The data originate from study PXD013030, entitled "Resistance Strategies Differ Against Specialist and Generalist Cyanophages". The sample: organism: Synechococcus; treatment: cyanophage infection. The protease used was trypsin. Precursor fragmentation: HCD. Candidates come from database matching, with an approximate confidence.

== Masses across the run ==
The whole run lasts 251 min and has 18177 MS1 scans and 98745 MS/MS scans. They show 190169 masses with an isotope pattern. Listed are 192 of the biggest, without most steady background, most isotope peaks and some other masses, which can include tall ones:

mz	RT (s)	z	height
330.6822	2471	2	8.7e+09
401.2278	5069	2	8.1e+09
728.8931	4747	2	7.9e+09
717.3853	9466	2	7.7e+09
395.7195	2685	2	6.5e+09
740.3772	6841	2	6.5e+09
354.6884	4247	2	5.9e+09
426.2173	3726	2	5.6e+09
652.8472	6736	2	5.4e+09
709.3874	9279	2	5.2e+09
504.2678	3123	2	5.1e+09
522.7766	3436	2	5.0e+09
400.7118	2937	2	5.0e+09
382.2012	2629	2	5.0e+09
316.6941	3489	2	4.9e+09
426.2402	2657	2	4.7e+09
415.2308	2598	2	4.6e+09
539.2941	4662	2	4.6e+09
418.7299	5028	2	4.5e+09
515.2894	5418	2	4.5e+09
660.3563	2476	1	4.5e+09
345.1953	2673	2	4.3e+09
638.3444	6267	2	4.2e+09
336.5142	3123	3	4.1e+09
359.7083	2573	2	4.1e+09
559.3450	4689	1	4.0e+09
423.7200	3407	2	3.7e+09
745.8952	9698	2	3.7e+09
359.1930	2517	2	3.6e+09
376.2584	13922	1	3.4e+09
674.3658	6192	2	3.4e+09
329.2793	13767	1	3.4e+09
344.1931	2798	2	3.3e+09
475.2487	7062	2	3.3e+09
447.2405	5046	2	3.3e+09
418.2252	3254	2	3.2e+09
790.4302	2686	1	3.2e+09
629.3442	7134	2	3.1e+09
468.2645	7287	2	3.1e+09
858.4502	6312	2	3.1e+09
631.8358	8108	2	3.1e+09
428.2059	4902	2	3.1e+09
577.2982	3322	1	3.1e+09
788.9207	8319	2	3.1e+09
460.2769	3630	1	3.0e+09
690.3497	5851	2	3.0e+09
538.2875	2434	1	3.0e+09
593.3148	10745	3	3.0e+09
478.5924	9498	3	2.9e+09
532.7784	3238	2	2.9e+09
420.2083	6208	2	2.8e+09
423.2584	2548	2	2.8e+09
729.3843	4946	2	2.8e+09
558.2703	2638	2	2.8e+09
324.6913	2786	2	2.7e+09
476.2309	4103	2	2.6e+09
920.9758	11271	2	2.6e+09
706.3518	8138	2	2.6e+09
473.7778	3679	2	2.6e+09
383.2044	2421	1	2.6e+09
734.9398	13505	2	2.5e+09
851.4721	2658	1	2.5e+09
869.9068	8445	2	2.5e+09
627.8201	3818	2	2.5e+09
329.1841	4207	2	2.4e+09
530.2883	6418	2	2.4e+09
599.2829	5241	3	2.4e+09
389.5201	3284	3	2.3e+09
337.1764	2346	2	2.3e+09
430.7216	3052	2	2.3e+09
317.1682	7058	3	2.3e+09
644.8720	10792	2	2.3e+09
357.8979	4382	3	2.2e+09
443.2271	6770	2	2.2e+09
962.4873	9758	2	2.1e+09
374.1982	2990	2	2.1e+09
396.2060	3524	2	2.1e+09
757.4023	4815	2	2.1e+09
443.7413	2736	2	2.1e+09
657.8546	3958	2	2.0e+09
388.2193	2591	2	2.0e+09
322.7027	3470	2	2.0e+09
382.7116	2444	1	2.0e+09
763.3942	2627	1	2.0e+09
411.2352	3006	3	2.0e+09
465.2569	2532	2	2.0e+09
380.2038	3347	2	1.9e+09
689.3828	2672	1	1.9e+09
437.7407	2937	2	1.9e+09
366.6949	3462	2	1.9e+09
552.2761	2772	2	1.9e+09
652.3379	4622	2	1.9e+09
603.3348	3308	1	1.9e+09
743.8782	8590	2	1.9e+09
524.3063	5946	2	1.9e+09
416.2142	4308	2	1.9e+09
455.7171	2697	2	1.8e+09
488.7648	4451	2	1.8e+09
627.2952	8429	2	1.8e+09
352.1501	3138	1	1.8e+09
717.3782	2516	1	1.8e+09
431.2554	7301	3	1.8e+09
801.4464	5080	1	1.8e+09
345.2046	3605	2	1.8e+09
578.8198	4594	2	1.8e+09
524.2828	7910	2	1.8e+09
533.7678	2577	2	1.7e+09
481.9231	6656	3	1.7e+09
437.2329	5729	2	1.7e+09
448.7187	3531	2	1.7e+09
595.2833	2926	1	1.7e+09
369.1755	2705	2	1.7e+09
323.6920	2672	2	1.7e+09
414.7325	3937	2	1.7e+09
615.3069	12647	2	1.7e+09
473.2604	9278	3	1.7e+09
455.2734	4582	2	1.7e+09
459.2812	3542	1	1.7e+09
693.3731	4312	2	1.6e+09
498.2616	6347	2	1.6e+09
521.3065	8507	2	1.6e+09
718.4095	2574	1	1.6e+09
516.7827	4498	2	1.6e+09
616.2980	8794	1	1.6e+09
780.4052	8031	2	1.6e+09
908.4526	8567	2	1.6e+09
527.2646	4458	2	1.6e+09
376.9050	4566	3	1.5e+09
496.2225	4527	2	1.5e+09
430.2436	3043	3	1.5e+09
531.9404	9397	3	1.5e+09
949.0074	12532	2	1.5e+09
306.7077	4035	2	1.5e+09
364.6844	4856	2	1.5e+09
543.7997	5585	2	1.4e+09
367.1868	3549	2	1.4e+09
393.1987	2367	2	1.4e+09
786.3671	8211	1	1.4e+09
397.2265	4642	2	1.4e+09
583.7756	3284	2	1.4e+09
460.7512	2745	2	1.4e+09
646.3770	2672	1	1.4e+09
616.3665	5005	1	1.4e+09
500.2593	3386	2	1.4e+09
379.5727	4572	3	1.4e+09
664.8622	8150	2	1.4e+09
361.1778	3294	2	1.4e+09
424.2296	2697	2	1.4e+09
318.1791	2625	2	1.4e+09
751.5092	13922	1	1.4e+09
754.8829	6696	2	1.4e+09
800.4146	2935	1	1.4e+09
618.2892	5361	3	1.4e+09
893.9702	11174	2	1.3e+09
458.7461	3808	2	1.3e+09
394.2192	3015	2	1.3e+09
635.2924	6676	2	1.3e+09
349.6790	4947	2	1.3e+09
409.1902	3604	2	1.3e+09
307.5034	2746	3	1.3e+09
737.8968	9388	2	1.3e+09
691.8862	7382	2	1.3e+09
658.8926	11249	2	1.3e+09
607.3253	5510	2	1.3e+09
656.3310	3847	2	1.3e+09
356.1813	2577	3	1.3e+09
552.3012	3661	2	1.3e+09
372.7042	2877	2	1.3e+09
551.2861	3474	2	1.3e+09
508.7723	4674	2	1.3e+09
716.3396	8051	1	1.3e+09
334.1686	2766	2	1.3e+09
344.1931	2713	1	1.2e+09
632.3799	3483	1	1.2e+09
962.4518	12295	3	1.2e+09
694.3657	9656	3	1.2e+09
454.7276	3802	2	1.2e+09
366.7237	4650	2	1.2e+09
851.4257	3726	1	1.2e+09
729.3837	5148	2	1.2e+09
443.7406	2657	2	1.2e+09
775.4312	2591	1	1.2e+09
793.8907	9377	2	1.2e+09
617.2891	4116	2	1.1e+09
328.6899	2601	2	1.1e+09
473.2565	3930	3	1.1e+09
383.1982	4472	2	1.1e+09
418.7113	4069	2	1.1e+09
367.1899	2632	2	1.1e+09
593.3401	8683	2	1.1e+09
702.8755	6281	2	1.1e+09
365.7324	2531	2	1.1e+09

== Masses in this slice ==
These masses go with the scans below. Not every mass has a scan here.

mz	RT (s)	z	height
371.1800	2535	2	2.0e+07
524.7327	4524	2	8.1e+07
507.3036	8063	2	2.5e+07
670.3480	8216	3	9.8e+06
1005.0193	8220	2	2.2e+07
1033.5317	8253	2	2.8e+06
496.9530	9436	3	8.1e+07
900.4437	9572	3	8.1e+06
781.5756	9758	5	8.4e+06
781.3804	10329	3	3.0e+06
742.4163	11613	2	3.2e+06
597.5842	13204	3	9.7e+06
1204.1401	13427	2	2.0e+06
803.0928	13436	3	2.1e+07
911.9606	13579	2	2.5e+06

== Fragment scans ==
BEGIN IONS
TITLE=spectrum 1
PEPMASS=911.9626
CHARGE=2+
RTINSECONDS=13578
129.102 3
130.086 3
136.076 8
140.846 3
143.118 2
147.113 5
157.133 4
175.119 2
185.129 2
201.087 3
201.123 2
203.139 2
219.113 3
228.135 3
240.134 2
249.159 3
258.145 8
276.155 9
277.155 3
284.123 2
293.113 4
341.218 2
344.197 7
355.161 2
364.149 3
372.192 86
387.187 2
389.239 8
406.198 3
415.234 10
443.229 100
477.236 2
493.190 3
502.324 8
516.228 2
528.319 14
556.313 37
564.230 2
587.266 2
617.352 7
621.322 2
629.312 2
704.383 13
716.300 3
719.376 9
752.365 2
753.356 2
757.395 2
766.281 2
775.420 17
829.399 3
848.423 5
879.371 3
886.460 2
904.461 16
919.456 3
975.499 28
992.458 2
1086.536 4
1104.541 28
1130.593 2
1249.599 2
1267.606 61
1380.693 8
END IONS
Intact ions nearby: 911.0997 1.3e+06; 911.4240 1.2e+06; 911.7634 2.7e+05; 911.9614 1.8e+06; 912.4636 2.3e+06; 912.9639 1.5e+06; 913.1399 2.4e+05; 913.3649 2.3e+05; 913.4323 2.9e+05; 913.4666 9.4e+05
Peptide call: (-17.03)-QLFAIYEAEASDLIEK (very strong)
Peak assignments: 129.102 (y1-H2O), 130.086 (y1-NH3), 136.076 (imm. Y), 147.113 (y1), 157.133 (int. AI-CO), 185.129 (int. AI), 201.087 (int. EA), 219.113 (int. FA), 249.159 (int. IY-CO), 258.145 (y2-H2O), 276.155 (y2), 277.155 (int. IY), 293.113 (int. YE), 344.197 (a3), 355.161 (b3-NH3), 364.149 (int. YEA), 372.192 (b3), 387.187 (int. ASDL), 389.239 (y3), 406.198 (int. IYE), 415.234 (a4), 443.229 (b4), 477.236 (int. AIYE), 493.190 (int. YEAE), 502.324 (y4), 528.319 (a5), 556.313 (b5), 617.352 (y5), 704.383 (y6), 719.376 (b6), 775.420 (y7), 848.423 (b7), 904.461 (y8), 919.456 (b8), 975.499 (y9), 1086.536 (y10-H2O), 1104.541 (y10), 1249.599 (y11-H2O), 1267.606 (y11), 1380.693 (y12)

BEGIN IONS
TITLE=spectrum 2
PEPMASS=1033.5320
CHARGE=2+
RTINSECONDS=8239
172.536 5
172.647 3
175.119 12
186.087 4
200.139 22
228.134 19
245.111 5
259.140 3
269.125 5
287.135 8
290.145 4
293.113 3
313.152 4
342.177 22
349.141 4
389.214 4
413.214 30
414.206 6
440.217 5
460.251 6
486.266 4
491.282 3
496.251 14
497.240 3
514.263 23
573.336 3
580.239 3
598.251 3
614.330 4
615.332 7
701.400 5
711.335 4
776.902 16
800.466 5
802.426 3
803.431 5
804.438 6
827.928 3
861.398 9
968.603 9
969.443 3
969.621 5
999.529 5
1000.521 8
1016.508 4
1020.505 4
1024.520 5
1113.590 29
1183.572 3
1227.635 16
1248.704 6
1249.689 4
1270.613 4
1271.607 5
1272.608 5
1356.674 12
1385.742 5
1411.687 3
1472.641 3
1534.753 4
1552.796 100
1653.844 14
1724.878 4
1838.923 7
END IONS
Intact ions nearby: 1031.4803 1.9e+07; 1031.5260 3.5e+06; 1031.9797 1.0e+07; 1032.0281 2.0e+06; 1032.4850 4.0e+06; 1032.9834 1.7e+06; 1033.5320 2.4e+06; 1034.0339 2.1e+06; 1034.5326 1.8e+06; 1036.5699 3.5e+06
Peptide call: (+57.02)-AVNATPVENPSEVQLAVDR (moderate)
Peak assignments: 175.119 (y1), 186.087 (int. NA), 200.139 (a2), 228.134 (b2), 269.125 (int. NAT-H2O), 287.135 (int. NAT), 290.145 (y2), 342.177 (b3), 389.214 (y3), 413.214 (b4), 440.217 (int. PVEN), 460.251 (y4), 486.266 (a5), 496.251 (b5-H2O), 497.240 (b5-NH3), 514.263 (b5), 573.336 (y5), 701.400 (y6), 776.902 (y14(2+)), 800.466 (y7), 1024.520 (parent-H2O(2+)), 1113.590 (y10), 1227.635 (y11), 1356.674 (y12), 1552.796 (y14), 1653.844 (y15), 1724.878 (y16), 1838.923 (y17)

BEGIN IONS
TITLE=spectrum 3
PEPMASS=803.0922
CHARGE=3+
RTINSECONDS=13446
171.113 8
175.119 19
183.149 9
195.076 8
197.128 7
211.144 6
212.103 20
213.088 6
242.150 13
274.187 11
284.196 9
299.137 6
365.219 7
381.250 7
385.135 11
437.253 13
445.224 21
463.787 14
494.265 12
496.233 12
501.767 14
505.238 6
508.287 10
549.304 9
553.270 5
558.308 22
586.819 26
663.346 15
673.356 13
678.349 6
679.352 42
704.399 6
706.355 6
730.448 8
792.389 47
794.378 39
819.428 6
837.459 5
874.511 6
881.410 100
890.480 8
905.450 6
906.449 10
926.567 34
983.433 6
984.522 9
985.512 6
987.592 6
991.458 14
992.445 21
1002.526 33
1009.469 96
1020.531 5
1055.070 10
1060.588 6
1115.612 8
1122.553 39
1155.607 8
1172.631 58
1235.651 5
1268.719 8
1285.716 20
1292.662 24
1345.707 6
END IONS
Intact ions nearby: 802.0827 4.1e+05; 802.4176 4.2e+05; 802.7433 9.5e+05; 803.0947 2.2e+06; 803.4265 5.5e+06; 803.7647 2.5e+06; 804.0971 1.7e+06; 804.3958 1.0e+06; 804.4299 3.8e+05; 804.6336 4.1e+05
Peptide call: NPSPPAVEPLLGLLQSDGNAYVR (very strong)
Peak assignments: 171.113 (int. AV), 175.119 (y1), 183.149 (int. PL-CO), 195.076 (b2-NH3), 211.144 (int. PL), 212.103 (b2), 242.150 (int. LQ), 274.187 (y2), 284.196 (int. LLG), 299.137 (b3), 365.219 (int. PPAV), 381.250 (int. PLLG), 437.253 (y3), 496.233 (y9-H2O(2+)), 505.238 (y9(2+)), 508.287 (y4), 549.304 (int. PSPPAV), 553.270 (y10-NH3(2+)), 663.346 (b7), 679.352 (y6), 792.389 (b8), 794.378 (y7), 881.410 (y8), 984.522 (b10-H2O), 991.458 (y9-H2O), 992.445 (y9-NH3), 1002.526 (b10), 1009.469 (y9), 1055.070 (y20(2+)), 1115.612 (b11), 1122.553 (y10), 1155.607 (b12-NH3), 1172.631 (b12), 1285.716 (b13), 1292.662 (y12)

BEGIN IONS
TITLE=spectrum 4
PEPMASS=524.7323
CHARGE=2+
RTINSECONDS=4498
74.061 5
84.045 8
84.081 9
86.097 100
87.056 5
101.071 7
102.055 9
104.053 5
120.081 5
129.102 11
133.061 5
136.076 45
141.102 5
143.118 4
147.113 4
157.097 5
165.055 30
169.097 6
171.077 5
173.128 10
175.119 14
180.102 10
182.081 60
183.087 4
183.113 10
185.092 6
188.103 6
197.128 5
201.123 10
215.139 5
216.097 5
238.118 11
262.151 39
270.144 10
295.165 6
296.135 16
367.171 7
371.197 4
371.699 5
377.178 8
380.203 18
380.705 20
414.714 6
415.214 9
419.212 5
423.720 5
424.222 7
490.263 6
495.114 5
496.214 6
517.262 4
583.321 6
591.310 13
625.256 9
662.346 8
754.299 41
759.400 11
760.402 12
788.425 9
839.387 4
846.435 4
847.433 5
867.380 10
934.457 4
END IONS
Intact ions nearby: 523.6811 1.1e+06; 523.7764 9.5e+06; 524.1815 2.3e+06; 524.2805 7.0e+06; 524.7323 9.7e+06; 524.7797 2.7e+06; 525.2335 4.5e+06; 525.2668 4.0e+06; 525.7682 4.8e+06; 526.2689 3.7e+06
Peptide call: TH(+57.02)AEEELY (weak); else (+57.02)-THAEEELY (very weak)
Positional isomers that this scan does not fully resolve.
Peak assignments, assuming the first: 74.061 (a1), 84.045 (imm. E-H2O), 86.097 (imm. L/I), 102.055 (imm. E), 136.076 (imm. Y), 182.081 (y1), 183.087 (y1 iso1), 295.165 (y2), 296.135 (b2), 367.171 (b3), 496.214 (b4), 625.256 (b5), 754.299 (b6), 839.387 (a7), 867.380 (b7)

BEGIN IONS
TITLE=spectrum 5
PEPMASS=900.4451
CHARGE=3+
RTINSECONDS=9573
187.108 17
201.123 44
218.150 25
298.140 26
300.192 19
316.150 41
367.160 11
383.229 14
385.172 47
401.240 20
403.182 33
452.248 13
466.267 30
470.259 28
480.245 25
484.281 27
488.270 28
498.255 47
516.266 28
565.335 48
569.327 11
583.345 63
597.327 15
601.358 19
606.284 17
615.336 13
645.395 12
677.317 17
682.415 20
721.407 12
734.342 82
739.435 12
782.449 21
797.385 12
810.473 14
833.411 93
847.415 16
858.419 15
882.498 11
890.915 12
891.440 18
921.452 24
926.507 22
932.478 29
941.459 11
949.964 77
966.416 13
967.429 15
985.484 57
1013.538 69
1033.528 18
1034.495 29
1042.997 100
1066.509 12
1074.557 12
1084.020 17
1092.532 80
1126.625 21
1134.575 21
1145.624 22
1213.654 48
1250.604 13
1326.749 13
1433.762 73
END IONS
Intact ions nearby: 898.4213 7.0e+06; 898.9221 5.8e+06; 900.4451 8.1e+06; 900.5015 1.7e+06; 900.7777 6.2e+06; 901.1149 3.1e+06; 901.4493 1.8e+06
Peptide call: SLDSLVDAGGDNDNLSISGSHSNLIAK (very strong)
Peak assignments: 201.123 (b2), 218.150 (y2), 298.140 (b3-H2O), 300.192 (int. SLV), 316.150 (b3), 385.172 (b4-H2O), 401.240 (int. LSIS), 403.182 (b4), 488.270 (a5), 498.255 (b5-H2O), 516.266 (b5), 597.327 (b6-H2O), 615.336 (b6), 645.395 (y6), 782.449 (y7), 858.419 (b9), 921.452 (y18(2+)), 926.507 (y9), 941.459 (y19-NH3(2+)), 949.964 (y19(2+)), 985.484 (y20(2+)), 1013.538 (y10), 1042.997 (y21(2+)), 1084.020 (y22-NH3(2+)), 1092.532 (y22(2+)), 1126.625 (y11), 1213.654 (y12), 1326.749 (y13)

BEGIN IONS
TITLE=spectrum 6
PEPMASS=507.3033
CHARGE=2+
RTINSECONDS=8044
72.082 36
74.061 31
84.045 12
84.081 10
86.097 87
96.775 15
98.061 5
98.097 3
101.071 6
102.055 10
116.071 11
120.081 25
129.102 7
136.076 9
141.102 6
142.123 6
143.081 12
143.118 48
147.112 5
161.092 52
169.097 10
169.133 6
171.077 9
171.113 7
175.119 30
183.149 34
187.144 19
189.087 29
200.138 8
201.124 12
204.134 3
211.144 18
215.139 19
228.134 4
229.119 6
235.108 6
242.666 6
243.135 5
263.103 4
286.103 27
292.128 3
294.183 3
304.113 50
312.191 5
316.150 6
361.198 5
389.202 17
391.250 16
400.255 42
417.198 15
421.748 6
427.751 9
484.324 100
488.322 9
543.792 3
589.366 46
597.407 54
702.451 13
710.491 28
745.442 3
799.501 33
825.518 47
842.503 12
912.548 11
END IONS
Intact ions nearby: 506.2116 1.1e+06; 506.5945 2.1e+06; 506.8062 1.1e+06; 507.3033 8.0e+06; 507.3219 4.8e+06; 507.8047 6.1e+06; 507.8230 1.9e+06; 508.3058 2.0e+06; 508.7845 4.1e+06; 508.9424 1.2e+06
Peptide call: TSDILPIVR (very strong)
Peak assignments: 72.082 (imm. V), 74.061 (a1), 86.097 (imm. L/I), 161.092 (a2), 171.077 (b2-H2O), 175.119 (y1), 183.149 (int. LP-CO), 189.087 (b2), 201.124 (int. DI-CO), 211.144 (int. LP), 229.119 (int. DI), 242.666 (y4(2+)), 286.103 (b3-H2O), 304.113 (b3), 316.150 (int. SDI), 389.202 (a4), 417.198 (b4), 484.324 (y4), 597.407 (y5), 710.491 (y6), 825.518 (y7), 912.548 (y8)
Probably mixed in: LTPLTTIVR, charge 2, m/z 507.32; its peaks: 215.139 (b2), 312.191 (b3), 488.322 (y4), 589.366 (y5), 702.451 (y6), 799.501 (y7)

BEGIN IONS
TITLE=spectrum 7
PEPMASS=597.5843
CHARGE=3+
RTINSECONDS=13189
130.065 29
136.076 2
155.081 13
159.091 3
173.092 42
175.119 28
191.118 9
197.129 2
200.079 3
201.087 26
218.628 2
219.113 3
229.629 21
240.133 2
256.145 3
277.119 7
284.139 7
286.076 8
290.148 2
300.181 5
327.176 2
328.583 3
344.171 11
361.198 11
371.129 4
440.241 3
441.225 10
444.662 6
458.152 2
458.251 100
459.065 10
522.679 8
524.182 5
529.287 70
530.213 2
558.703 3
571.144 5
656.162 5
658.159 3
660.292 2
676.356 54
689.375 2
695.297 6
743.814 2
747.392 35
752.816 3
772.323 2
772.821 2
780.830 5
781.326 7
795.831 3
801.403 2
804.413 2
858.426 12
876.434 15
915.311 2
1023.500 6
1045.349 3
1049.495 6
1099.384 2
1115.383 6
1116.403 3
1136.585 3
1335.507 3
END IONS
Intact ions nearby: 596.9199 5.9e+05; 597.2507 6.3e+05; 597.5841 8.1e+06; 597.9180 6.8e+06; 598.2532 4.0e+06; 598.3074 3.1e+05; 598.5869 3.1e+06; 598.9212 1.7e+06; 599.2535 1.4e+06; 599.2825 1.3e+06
Peptide call: AESDAQIFEAFAPWR plus an iron(III) ion in place of three protons (+52.911 Da), site not determined (strong)
Peak assignments: 159.091 (imm. W), 173.092 (a2), 175.119 (y1), 191.118 (int. AF-CO), 201.087 (b2), 219.113 (int. AF), 229.629 (y3(2+)), 256.145 (int. PW-CO), 277.119 (int. FE), 284.139 (int. PW), 290.148 (int. AFA), 344.171 (y2-NH3), 361.198 (y2), 440.241 (y3-H2O), 441.225 (y3-NH3), 458.251 (y3), 529.287 (y4), 676.356 (y5), 747.392 (y6), 795.831 (y13(2+)), 858.426 (y7-H2O), 876.434 (y7), 915.311 (b8), 1023.500 (y8), 1115.383 (b10), 1136.585 (y9)

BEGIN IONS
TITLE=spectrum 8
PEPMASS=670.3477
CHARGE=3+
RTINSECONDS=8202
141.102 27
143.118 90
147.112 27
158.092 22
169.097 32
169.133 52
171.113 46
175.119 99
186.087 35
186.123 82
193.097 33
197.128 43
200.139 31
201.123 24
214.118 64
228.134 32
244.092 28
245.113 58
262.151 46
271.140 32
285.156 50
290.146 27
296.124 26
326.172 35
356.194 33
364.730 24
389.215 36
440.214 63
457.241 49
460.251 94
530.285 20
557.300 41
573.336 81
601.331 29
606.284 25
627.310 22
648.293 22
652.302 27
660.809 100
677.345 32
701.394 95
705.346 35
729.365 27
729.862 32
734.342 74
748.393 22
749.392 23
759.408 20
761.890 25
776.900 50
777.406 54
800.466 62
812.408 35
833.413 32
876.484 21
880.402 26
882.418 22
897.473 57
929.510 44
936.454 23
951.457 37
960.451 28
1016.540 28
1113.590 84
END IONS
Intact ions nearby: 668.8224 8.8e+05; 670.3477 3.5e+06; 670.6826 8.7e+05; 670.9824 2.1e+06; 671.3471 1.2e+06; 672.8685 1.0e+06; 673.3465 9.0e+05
Peptide call: AVNATPVENPSEVQLAVDR (very strong)
Peak assignments: 143.118 (a2), 158.092 (y1-NH3), 169.133 (int. PV-CO), 171.113 (b2), 175.119 (y1), 186.087 (int. NA), 186.123 (int. VN-CO), 197.128 (int. PV), 200.139 (int. VQ-CO), 214.118 (int. VN), 228.134 (int. VQ), 244.092 (int. EN), 285.156 (b3), 290.146 (y2), 326.172 (int. PVE), 356.194 (b4), 389.215 (y3), 440.214 (b5-NH3), 457.241 (b5), 460.251 (y4), 557.300 (y10(2+)), 573.336 (y5), 701.394 (y6), 776.900 (y14(2+)), 777.406 (y14(2+) iso1), 800.466 (y7), 929.510 (y8), 1016.540 (y9), 1113.590 (y10)

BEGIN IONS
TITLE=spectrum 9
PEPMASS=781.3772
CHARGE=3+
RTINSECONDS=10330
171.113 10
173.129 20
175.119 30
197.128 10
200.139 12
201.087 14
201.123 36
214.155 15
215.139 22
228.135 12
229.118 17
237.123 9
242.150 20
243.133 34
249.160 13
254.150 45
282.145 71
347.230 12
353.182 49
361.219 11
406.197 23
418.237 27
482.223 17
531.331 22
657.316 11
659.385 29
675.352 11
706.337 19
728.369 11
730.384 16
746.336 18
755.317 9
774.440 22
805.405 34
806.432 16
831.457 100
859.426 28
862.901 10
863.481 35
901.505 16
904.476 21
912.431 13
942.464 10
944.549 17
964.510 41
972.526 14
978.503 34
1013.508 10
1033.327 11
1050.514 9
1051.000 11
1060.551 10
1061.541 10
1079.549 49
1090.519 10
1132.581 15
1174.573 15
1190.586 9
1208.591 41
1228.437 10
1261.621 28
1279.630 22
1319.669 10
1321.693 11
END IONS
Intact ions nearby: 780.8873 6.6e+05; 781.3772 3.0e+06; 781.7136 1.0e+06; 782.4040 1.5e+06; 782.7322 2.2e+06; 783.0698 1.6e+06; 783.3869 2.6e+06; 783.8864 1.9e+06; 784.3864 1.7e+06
Peptide call: IEYIVEDGASDWPTFAEK(+57.02)SK (very weak); else IEYIVEDGASDWPTFAE(+57.02)KSK (very weak)
Positional isomers that this scan does not fully resolve.
Peak assignments, assuming the first: 215.139 (a2), 243.133 (b2), 406.197 (b3), 862.901 (y15(2+)), 912.431 (y16(2+)), 964.510 (y8), 1050.514 (y18(2+)), 1132.581 (y9-H2O)

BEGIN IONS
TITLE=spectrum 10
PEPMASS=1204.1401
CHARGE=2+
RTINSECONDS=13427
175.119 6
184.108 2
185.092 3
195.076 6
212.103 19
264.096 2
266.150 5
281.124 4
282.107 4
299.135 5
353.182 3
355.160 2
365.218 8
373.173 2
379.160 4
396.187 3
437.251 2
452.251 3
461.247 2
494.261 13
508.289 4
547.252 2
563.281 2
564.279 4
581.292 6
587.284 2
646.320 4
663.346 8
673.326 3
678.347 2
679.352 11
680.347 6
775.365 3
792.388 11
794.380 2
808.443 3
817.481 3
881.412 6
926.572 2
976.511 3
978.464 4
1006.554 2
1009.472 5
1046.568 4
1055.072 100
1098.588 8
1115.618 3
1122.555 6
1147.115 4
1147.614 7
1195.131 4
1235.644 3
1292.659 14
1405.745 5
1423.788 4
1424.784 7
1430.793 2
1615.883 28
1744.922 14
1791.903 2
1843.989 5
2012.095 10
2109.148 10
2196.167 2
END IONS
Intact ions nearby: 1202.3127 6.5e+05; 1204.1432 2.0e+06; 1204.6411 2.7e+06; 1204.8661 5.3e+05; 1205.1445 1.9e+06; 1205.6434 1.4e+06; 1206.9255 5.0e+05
The same neutral mass as scan 3, in a different charge state and at about the same time. Recurring here: scan 3's y4, y6, y7, y8, y9, y10, y12 and y20(2+).
Peptide call: NPSPPAVEPLLGLLQSDGNAYVR (very strong)
Peak assignments: 175.119 (y1), 184.108 (a2), 185.092 (int. PS), 195.076 (b2-NH3), 212.103 (b2), 266.150 (int. PPA), 281.124 (b3-H2O), 282.107 (b3-NH3), 299.135 (b3), 353.182 (int. SPPA), 365.218 (int. PPAV), 379.160 (b4-NH3), 396.187 (b4), 437.251 (y3), 494.261 (int. PPAVE), 508.289 (y4), 547.252 (b6-NH3), 564.279 (b6), 646.320 (b7-NH3), 663.346 (b7), 679.352 (y6), 775.365 (b8-NH3), 792.388 (b8), 794.380 (y7), 808.443 (y15(2+)), 881.412 (y8), 1006.554 (y19(2+)), 1009.472 (y9), 1046.568 (y20-NH3(2+)), 1055.072 (y20(2+)), 1098.588 (y21(2+)), 1115.618 (b11), 1122.555 (y10), 1147.115 (y22(2+)), 1147.614 (y22(2+) iso1), 1195.131 (parent-H2O(2+)), 1235.644 (y11), 1292.659 (y12), 1405.745 (y13), 1615.883 (y15), 1744.922 (y16), 1843.989 (y17), 2012.095 (y19), 2109.148 (y20), 2196.167 (y21)

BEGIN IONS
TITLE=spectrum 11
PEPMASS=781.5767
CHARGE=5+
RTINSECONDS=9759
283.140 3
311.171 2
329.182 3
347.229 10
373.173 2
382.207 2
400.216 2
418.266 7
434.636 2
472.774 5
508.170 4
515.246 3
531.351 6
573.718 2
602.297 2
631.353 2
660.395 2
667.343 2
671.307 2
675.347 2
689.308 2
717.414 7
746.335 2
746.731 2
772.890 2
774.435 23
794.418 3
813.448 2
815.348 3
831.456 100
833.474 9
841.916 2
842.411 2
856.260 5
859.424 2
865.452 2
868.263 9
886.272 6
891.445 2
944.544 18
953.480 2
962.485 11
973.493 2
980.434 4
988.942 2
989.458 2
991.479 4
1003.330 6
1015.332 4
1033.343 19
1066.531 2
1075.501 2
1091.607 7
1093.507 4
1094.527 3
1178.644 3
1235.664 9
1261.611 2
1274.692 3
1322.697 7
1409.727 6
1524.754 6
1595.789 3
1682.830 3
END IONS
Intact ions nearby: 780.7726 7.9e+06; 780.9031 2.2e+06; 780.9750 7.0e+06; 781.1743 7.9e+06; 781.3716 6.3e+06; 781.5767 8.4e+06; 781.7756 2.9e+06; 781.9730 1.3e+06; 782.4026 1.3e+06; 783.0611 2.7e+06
Peptide call: not identified

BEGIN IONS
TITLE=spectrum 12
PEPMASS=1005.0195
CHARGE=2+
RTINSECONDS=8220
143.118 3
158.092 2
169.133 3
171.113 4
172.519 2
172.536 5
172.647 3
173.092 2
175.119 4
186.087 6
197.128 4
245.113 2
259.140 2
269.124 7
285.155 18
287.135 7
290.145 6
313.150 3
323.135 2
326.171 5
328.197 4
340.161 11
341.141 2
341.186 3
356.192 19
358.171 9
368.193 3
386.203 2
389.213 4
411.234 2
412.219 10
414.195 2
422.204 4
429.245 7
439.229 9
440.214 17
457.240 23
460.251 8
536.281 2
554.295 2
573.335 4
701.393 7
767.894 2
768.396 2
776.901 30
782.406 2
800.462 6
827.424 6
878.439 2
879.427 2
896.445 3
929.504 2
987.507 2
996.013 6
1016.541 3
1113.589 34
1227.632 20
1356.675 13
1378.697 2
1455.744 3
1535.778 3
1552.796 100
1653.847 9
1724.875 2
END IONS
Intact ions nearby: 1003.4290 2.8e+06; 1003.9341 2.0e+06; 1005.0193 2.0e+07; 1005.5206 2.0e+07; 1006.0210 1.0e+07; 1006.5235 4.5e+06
The same neutral mass as scan 8, in a different charge state and at about the same time. Shared peaks include that scan's y4, y5, y6, y7, y8, y9, y10 and y14(2+).
Peptide call: AVNATPVENPSEVQLAVDR (very strong)
Peak assignments: 143.118 (a2), 158.092 (y1-NH3), 169.133 (int. PV-CO), 171.113 (b2), 173.092 (int. AT), 175.119 (y1), 186.087 (int. NA), 197.128 (int. PV), 269.124 (int. NAT-H2O), 285.155 (b3), 287.135 (int. NAT), 290.145 (y2), 326.171 (int. PVE), 328.197 (a4), 356.192 (b4), 386.203 (int. VNAT), 389.213 (y3), 429.245 (a5), 439.229 (b5-H2O), 440.214 (b5-NH3), 457.240 (b5), 460.251 (y4), 536.281 (b6-H2O), 554.295 (b6), 573.335 (y5), 701.393 (y6), 767.894 (y14-H2O(2+)), 768.396 (y14-H2O(2+) iso1), 776.901 (y14(2+)), 782.406 (b8), 800.462 (y7), 827.424 (y15(2+)), 878.439 (b9-H2O), 879.427 (b9-NH3), 896.445 (b9), 929.504 (y8), 996.013 (parent-H2O(2+)), 1016.541 (y9), 1113.589 (y10), 1227.632 (y11), 1356.675 (y12), 1455.744 (y13), 1535.778 (y14-NH3), 1552.796 (y14), 1653.847 (y15), 1724.875 (y16)

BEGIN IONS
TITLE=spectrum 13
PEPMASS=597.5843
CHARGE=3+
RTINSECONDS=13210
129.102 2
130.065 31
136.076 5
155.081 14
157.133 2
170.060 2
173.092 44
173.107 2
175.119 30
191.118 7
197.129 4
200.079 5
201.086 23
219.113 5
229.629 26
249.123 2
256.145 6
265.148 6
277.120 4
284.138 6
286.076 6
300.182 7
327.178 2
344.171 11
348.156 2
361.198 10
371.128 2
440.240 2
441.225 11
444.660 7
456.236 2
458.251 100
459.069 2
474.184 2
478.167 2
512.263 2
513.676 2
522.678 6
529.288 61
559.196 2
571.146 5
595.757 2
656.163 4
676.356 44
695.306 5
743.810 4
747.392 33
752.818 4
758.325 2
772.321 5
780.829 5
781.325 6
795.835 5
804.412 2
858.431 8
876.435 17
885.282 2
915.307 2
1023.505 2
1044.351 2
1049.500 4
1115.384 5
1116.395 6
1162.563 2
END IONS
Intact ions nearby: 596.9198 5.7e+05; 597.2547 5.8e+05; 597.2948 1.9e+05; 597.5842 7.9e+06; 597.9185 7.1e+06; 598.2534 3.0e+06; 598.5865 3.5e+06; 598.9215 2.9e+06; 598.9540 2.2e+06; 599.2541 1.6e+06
Same precursor as scan 7 and at about the same time. The peaks in common include that scan's y3, y3(2+), y4, y5, y6, y7, y8 and y13(2+).
Peptide call: AESDAQIFEAFAPWR + an iron(III) ion in place of three protons (+52.911 Da) (site open) (strong)
Peak assignments: 173.092 (a2), 175.119 (y1), 191.118 (int. AF-CO), 201.086 (b2), 219.113 (int. AF), 229.629 (y3(2+)), 249.123 (int. FE-CO), 256.145 (int. PW-CO), 265.148 (y4(2+)), 277.120 (int. FE), 284.138 (int. PW), 344.171 (y2-NH3), 348.156 (int. FEA), 361.198 (y2), 440.240 (y3-H2O), 441.225 (y3-NH3), 458.251 (y3), 529.288 (y4), 676.356 (y5), 747.392 (y6), 795.835 (y13(2+)), 858.431 (y7-H2O), 876.435 (y7), 915.307 (b8), 1023.505 (y8), 1044.351 (b9), 1115.384 (b10), 1116.395 (b10 iso1)

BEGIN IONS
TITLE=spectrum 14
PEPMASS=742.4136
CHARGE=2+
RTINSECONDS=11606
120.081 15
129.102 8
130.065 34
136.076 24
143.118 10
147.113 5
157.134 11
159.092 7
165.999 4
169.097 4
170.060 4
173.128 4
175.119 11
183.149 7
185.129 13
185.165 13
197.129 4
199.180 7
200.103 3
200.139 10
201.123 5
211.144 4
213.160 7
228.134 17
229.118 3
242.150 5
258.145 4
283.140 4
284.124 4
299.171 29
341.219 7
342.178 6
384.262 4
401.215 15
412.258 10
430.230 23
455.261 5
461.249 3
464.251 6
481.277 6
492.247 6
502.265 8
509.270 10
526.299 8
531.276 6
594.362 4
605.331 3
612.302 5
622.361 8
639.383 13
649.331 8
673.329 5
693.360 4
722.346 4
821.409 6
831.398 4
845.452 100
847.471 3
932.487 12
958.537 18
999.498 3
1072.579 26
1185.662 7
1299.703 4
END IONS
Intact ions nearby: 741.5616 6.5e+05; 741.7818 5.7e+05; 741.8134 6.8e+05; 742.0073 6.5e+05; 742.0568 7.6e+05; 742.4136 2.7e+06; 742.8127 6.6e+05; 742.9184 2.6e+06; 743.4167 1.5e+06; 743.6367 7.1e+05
Peptide call: ALNLNLPVFTPER (very strong)
Peak assignments: 120.081 (imm. F), 157.134 (a2), 175.119 (y1), 183.149 (int. LP-CO), 185.129 (b2), 197.129 (int. PV), 200.139 (int. LN-CO), 211.144 (int. LP), 228.134 (int. LN), 299.171 (b3), 341.219 (int. LNL), 342.178 (int. NLN), 384.262 (a4), 401.215 (y3), 412.258 (b4), 455.261 (int. LNLN), 502.265 (y4), 509.270 (b5-NH3), 526.299 (b5), 622.361 (b6-NH3), 639.383 (b6), 649.331 (y5), 845.452 (y7), 958.537 (y8), 1072.579 (y9), 1185.662 (y10), 1299.703 (y11)

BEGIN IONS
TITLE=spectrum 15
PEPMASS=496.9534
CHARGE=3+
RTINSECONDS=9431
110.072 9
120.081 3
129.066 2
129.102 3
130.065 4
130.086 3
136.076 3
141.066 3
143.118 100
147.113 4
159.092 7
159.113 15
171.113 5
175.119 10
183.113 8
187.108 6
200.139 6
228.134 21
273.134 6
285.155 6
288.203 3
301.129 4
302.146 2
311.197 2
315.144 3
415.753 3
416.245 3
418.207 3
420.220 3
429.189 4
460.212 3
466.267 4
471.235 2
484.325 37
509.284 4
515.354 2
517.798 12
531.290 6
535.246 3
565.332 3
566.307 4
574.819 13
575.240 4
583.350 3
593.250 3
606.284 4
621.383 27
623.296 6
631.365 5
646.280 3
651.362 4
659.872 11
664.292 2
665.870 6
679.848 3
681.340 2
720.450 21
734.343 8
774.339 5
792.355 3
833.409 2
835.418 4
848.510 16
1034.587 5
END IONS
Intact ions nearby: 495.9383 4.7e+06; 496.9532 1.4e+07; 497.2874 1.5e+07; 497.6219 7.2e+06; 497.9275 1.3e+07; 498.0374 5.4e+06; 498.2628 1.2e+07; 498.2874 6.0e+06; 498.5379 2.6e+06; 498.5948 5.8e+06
Peptide call: (+57.02)-LGLNQLTYVAAIR (moderate)
Peak assignments: 136.076 (imm. Y), 143.118 (a1), 171.113 (b1), 175.119 (y1), 200.139 (a2), 228.134 (b2), 285.155 (int. GLN), 288.203 (y2), 509.284 (y9-NH3(2+)), 517.798 (y9(2+)), 566.307 (y10-NH3(2+)), 574.819 (y10(2+)), 631.365 (y11(2+)), 651.362 (y12-NH3(2+)), 659.872 (y12(2+)), 1034.587 (y9)

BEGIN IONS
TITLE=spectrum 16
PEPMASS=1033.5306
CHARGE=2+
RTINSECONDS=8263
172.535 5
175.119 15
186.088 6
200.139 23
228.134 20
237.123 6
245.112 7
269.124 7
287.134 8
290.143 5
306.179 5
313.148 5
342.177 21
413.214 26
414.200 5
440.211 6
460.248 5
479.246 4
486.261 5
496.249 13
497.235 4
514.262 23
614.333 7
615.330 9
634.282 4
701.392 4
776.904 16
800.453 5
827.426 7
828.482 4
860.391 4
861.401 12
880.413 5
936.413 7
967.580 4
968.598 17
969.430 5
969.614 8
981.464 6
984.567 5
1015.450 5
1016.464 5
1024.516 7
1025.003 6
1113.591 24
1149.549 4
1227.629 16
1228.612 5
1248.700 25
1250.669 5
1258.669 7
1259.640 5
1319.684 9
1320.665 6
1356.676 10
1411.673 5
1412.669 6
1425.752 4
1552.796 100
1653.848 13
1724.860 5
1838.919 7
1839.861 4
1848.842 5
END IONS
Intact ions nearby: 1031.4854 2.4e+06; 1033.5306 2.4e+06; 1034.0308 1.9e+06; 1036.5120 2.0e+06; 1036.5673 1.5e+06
Relative to scan 12, this peptide measures about 57.02 Da heavier. Shared peaks include scan 12's y10, y11, y12, y14, y14(2+), y15, y15(2+) and y16. Moved by the same mass: scan 12's b2 to 228.134, b3 to 342.177, b4 to 413.214, b5 to 514.262.
Peptide call: (+57.02)-AVNATPVENPSEVQLAVDR (moderate)
Peak assignments: 175.119 (y1), 186.088 (int. NA), 200.139 (a2), 228.134 (b2), 269.124 (int. NAT-H2O), 287.134 (int. NAT), 290.143 (y2), 342.177 (b3), 413.214 (b4), 440.211 (int. PVEN), 460.248 (y4), 496.249 (b5-H2O), 497.235 (b5-NH3), 514.262 (b5), 701.392 (y6), 776.904 (y14(2+)), 800.453 (y7), 827.426 (y15(2+)), 1024.516 (parent-H2O(2+)), 1025.003 (parent-NH3(2+)), 1113.591 (y10), 1227.629 (y11), 1356.676 (y12), 1552.796 (y14), 1653.848 (y15), 1724.860 (y16), 1838.919 (y17)

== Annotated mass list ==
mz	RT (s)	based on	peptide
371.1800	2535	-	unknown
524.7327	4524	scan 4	TH(+57.02)AEEELY (uncertain)
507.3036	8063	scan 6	TSDILPIVR
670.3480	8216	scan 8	AVNATPVENPSEVQLAVDR
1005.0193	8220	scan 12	AVNATPVENPSEVQLAVDR
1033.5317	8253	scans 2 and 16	(+57.02)-AVNATPVENPSEVQLAVDR (uncertain)
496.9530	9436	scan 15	(+57.02)-LGLNQLTYVAAIR (uncertain)
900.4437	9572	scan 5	SLDSLVDAGGDNDNLSISGSHSNLIAK
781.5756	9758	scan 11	unknown
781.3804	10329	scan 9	IEYIVEDGASDWPTFAEK(+57.02)SK (only a guess)
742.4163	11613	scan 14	ALNLNLPVFTPER
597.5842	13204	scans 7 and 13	AESDAQIFEAFAPWR, carrying an iron(III) ion in place of three protons (+52.911 Da) at an undetermined site
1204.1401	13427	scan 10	NPSPPAVEPLLGLLQSDGNAYVR
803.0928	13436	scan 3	NPSPPAVEPLLGLLQSDGNAYVR
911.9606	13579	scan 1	(-17.03)-QLFAIYEAEASDLIEK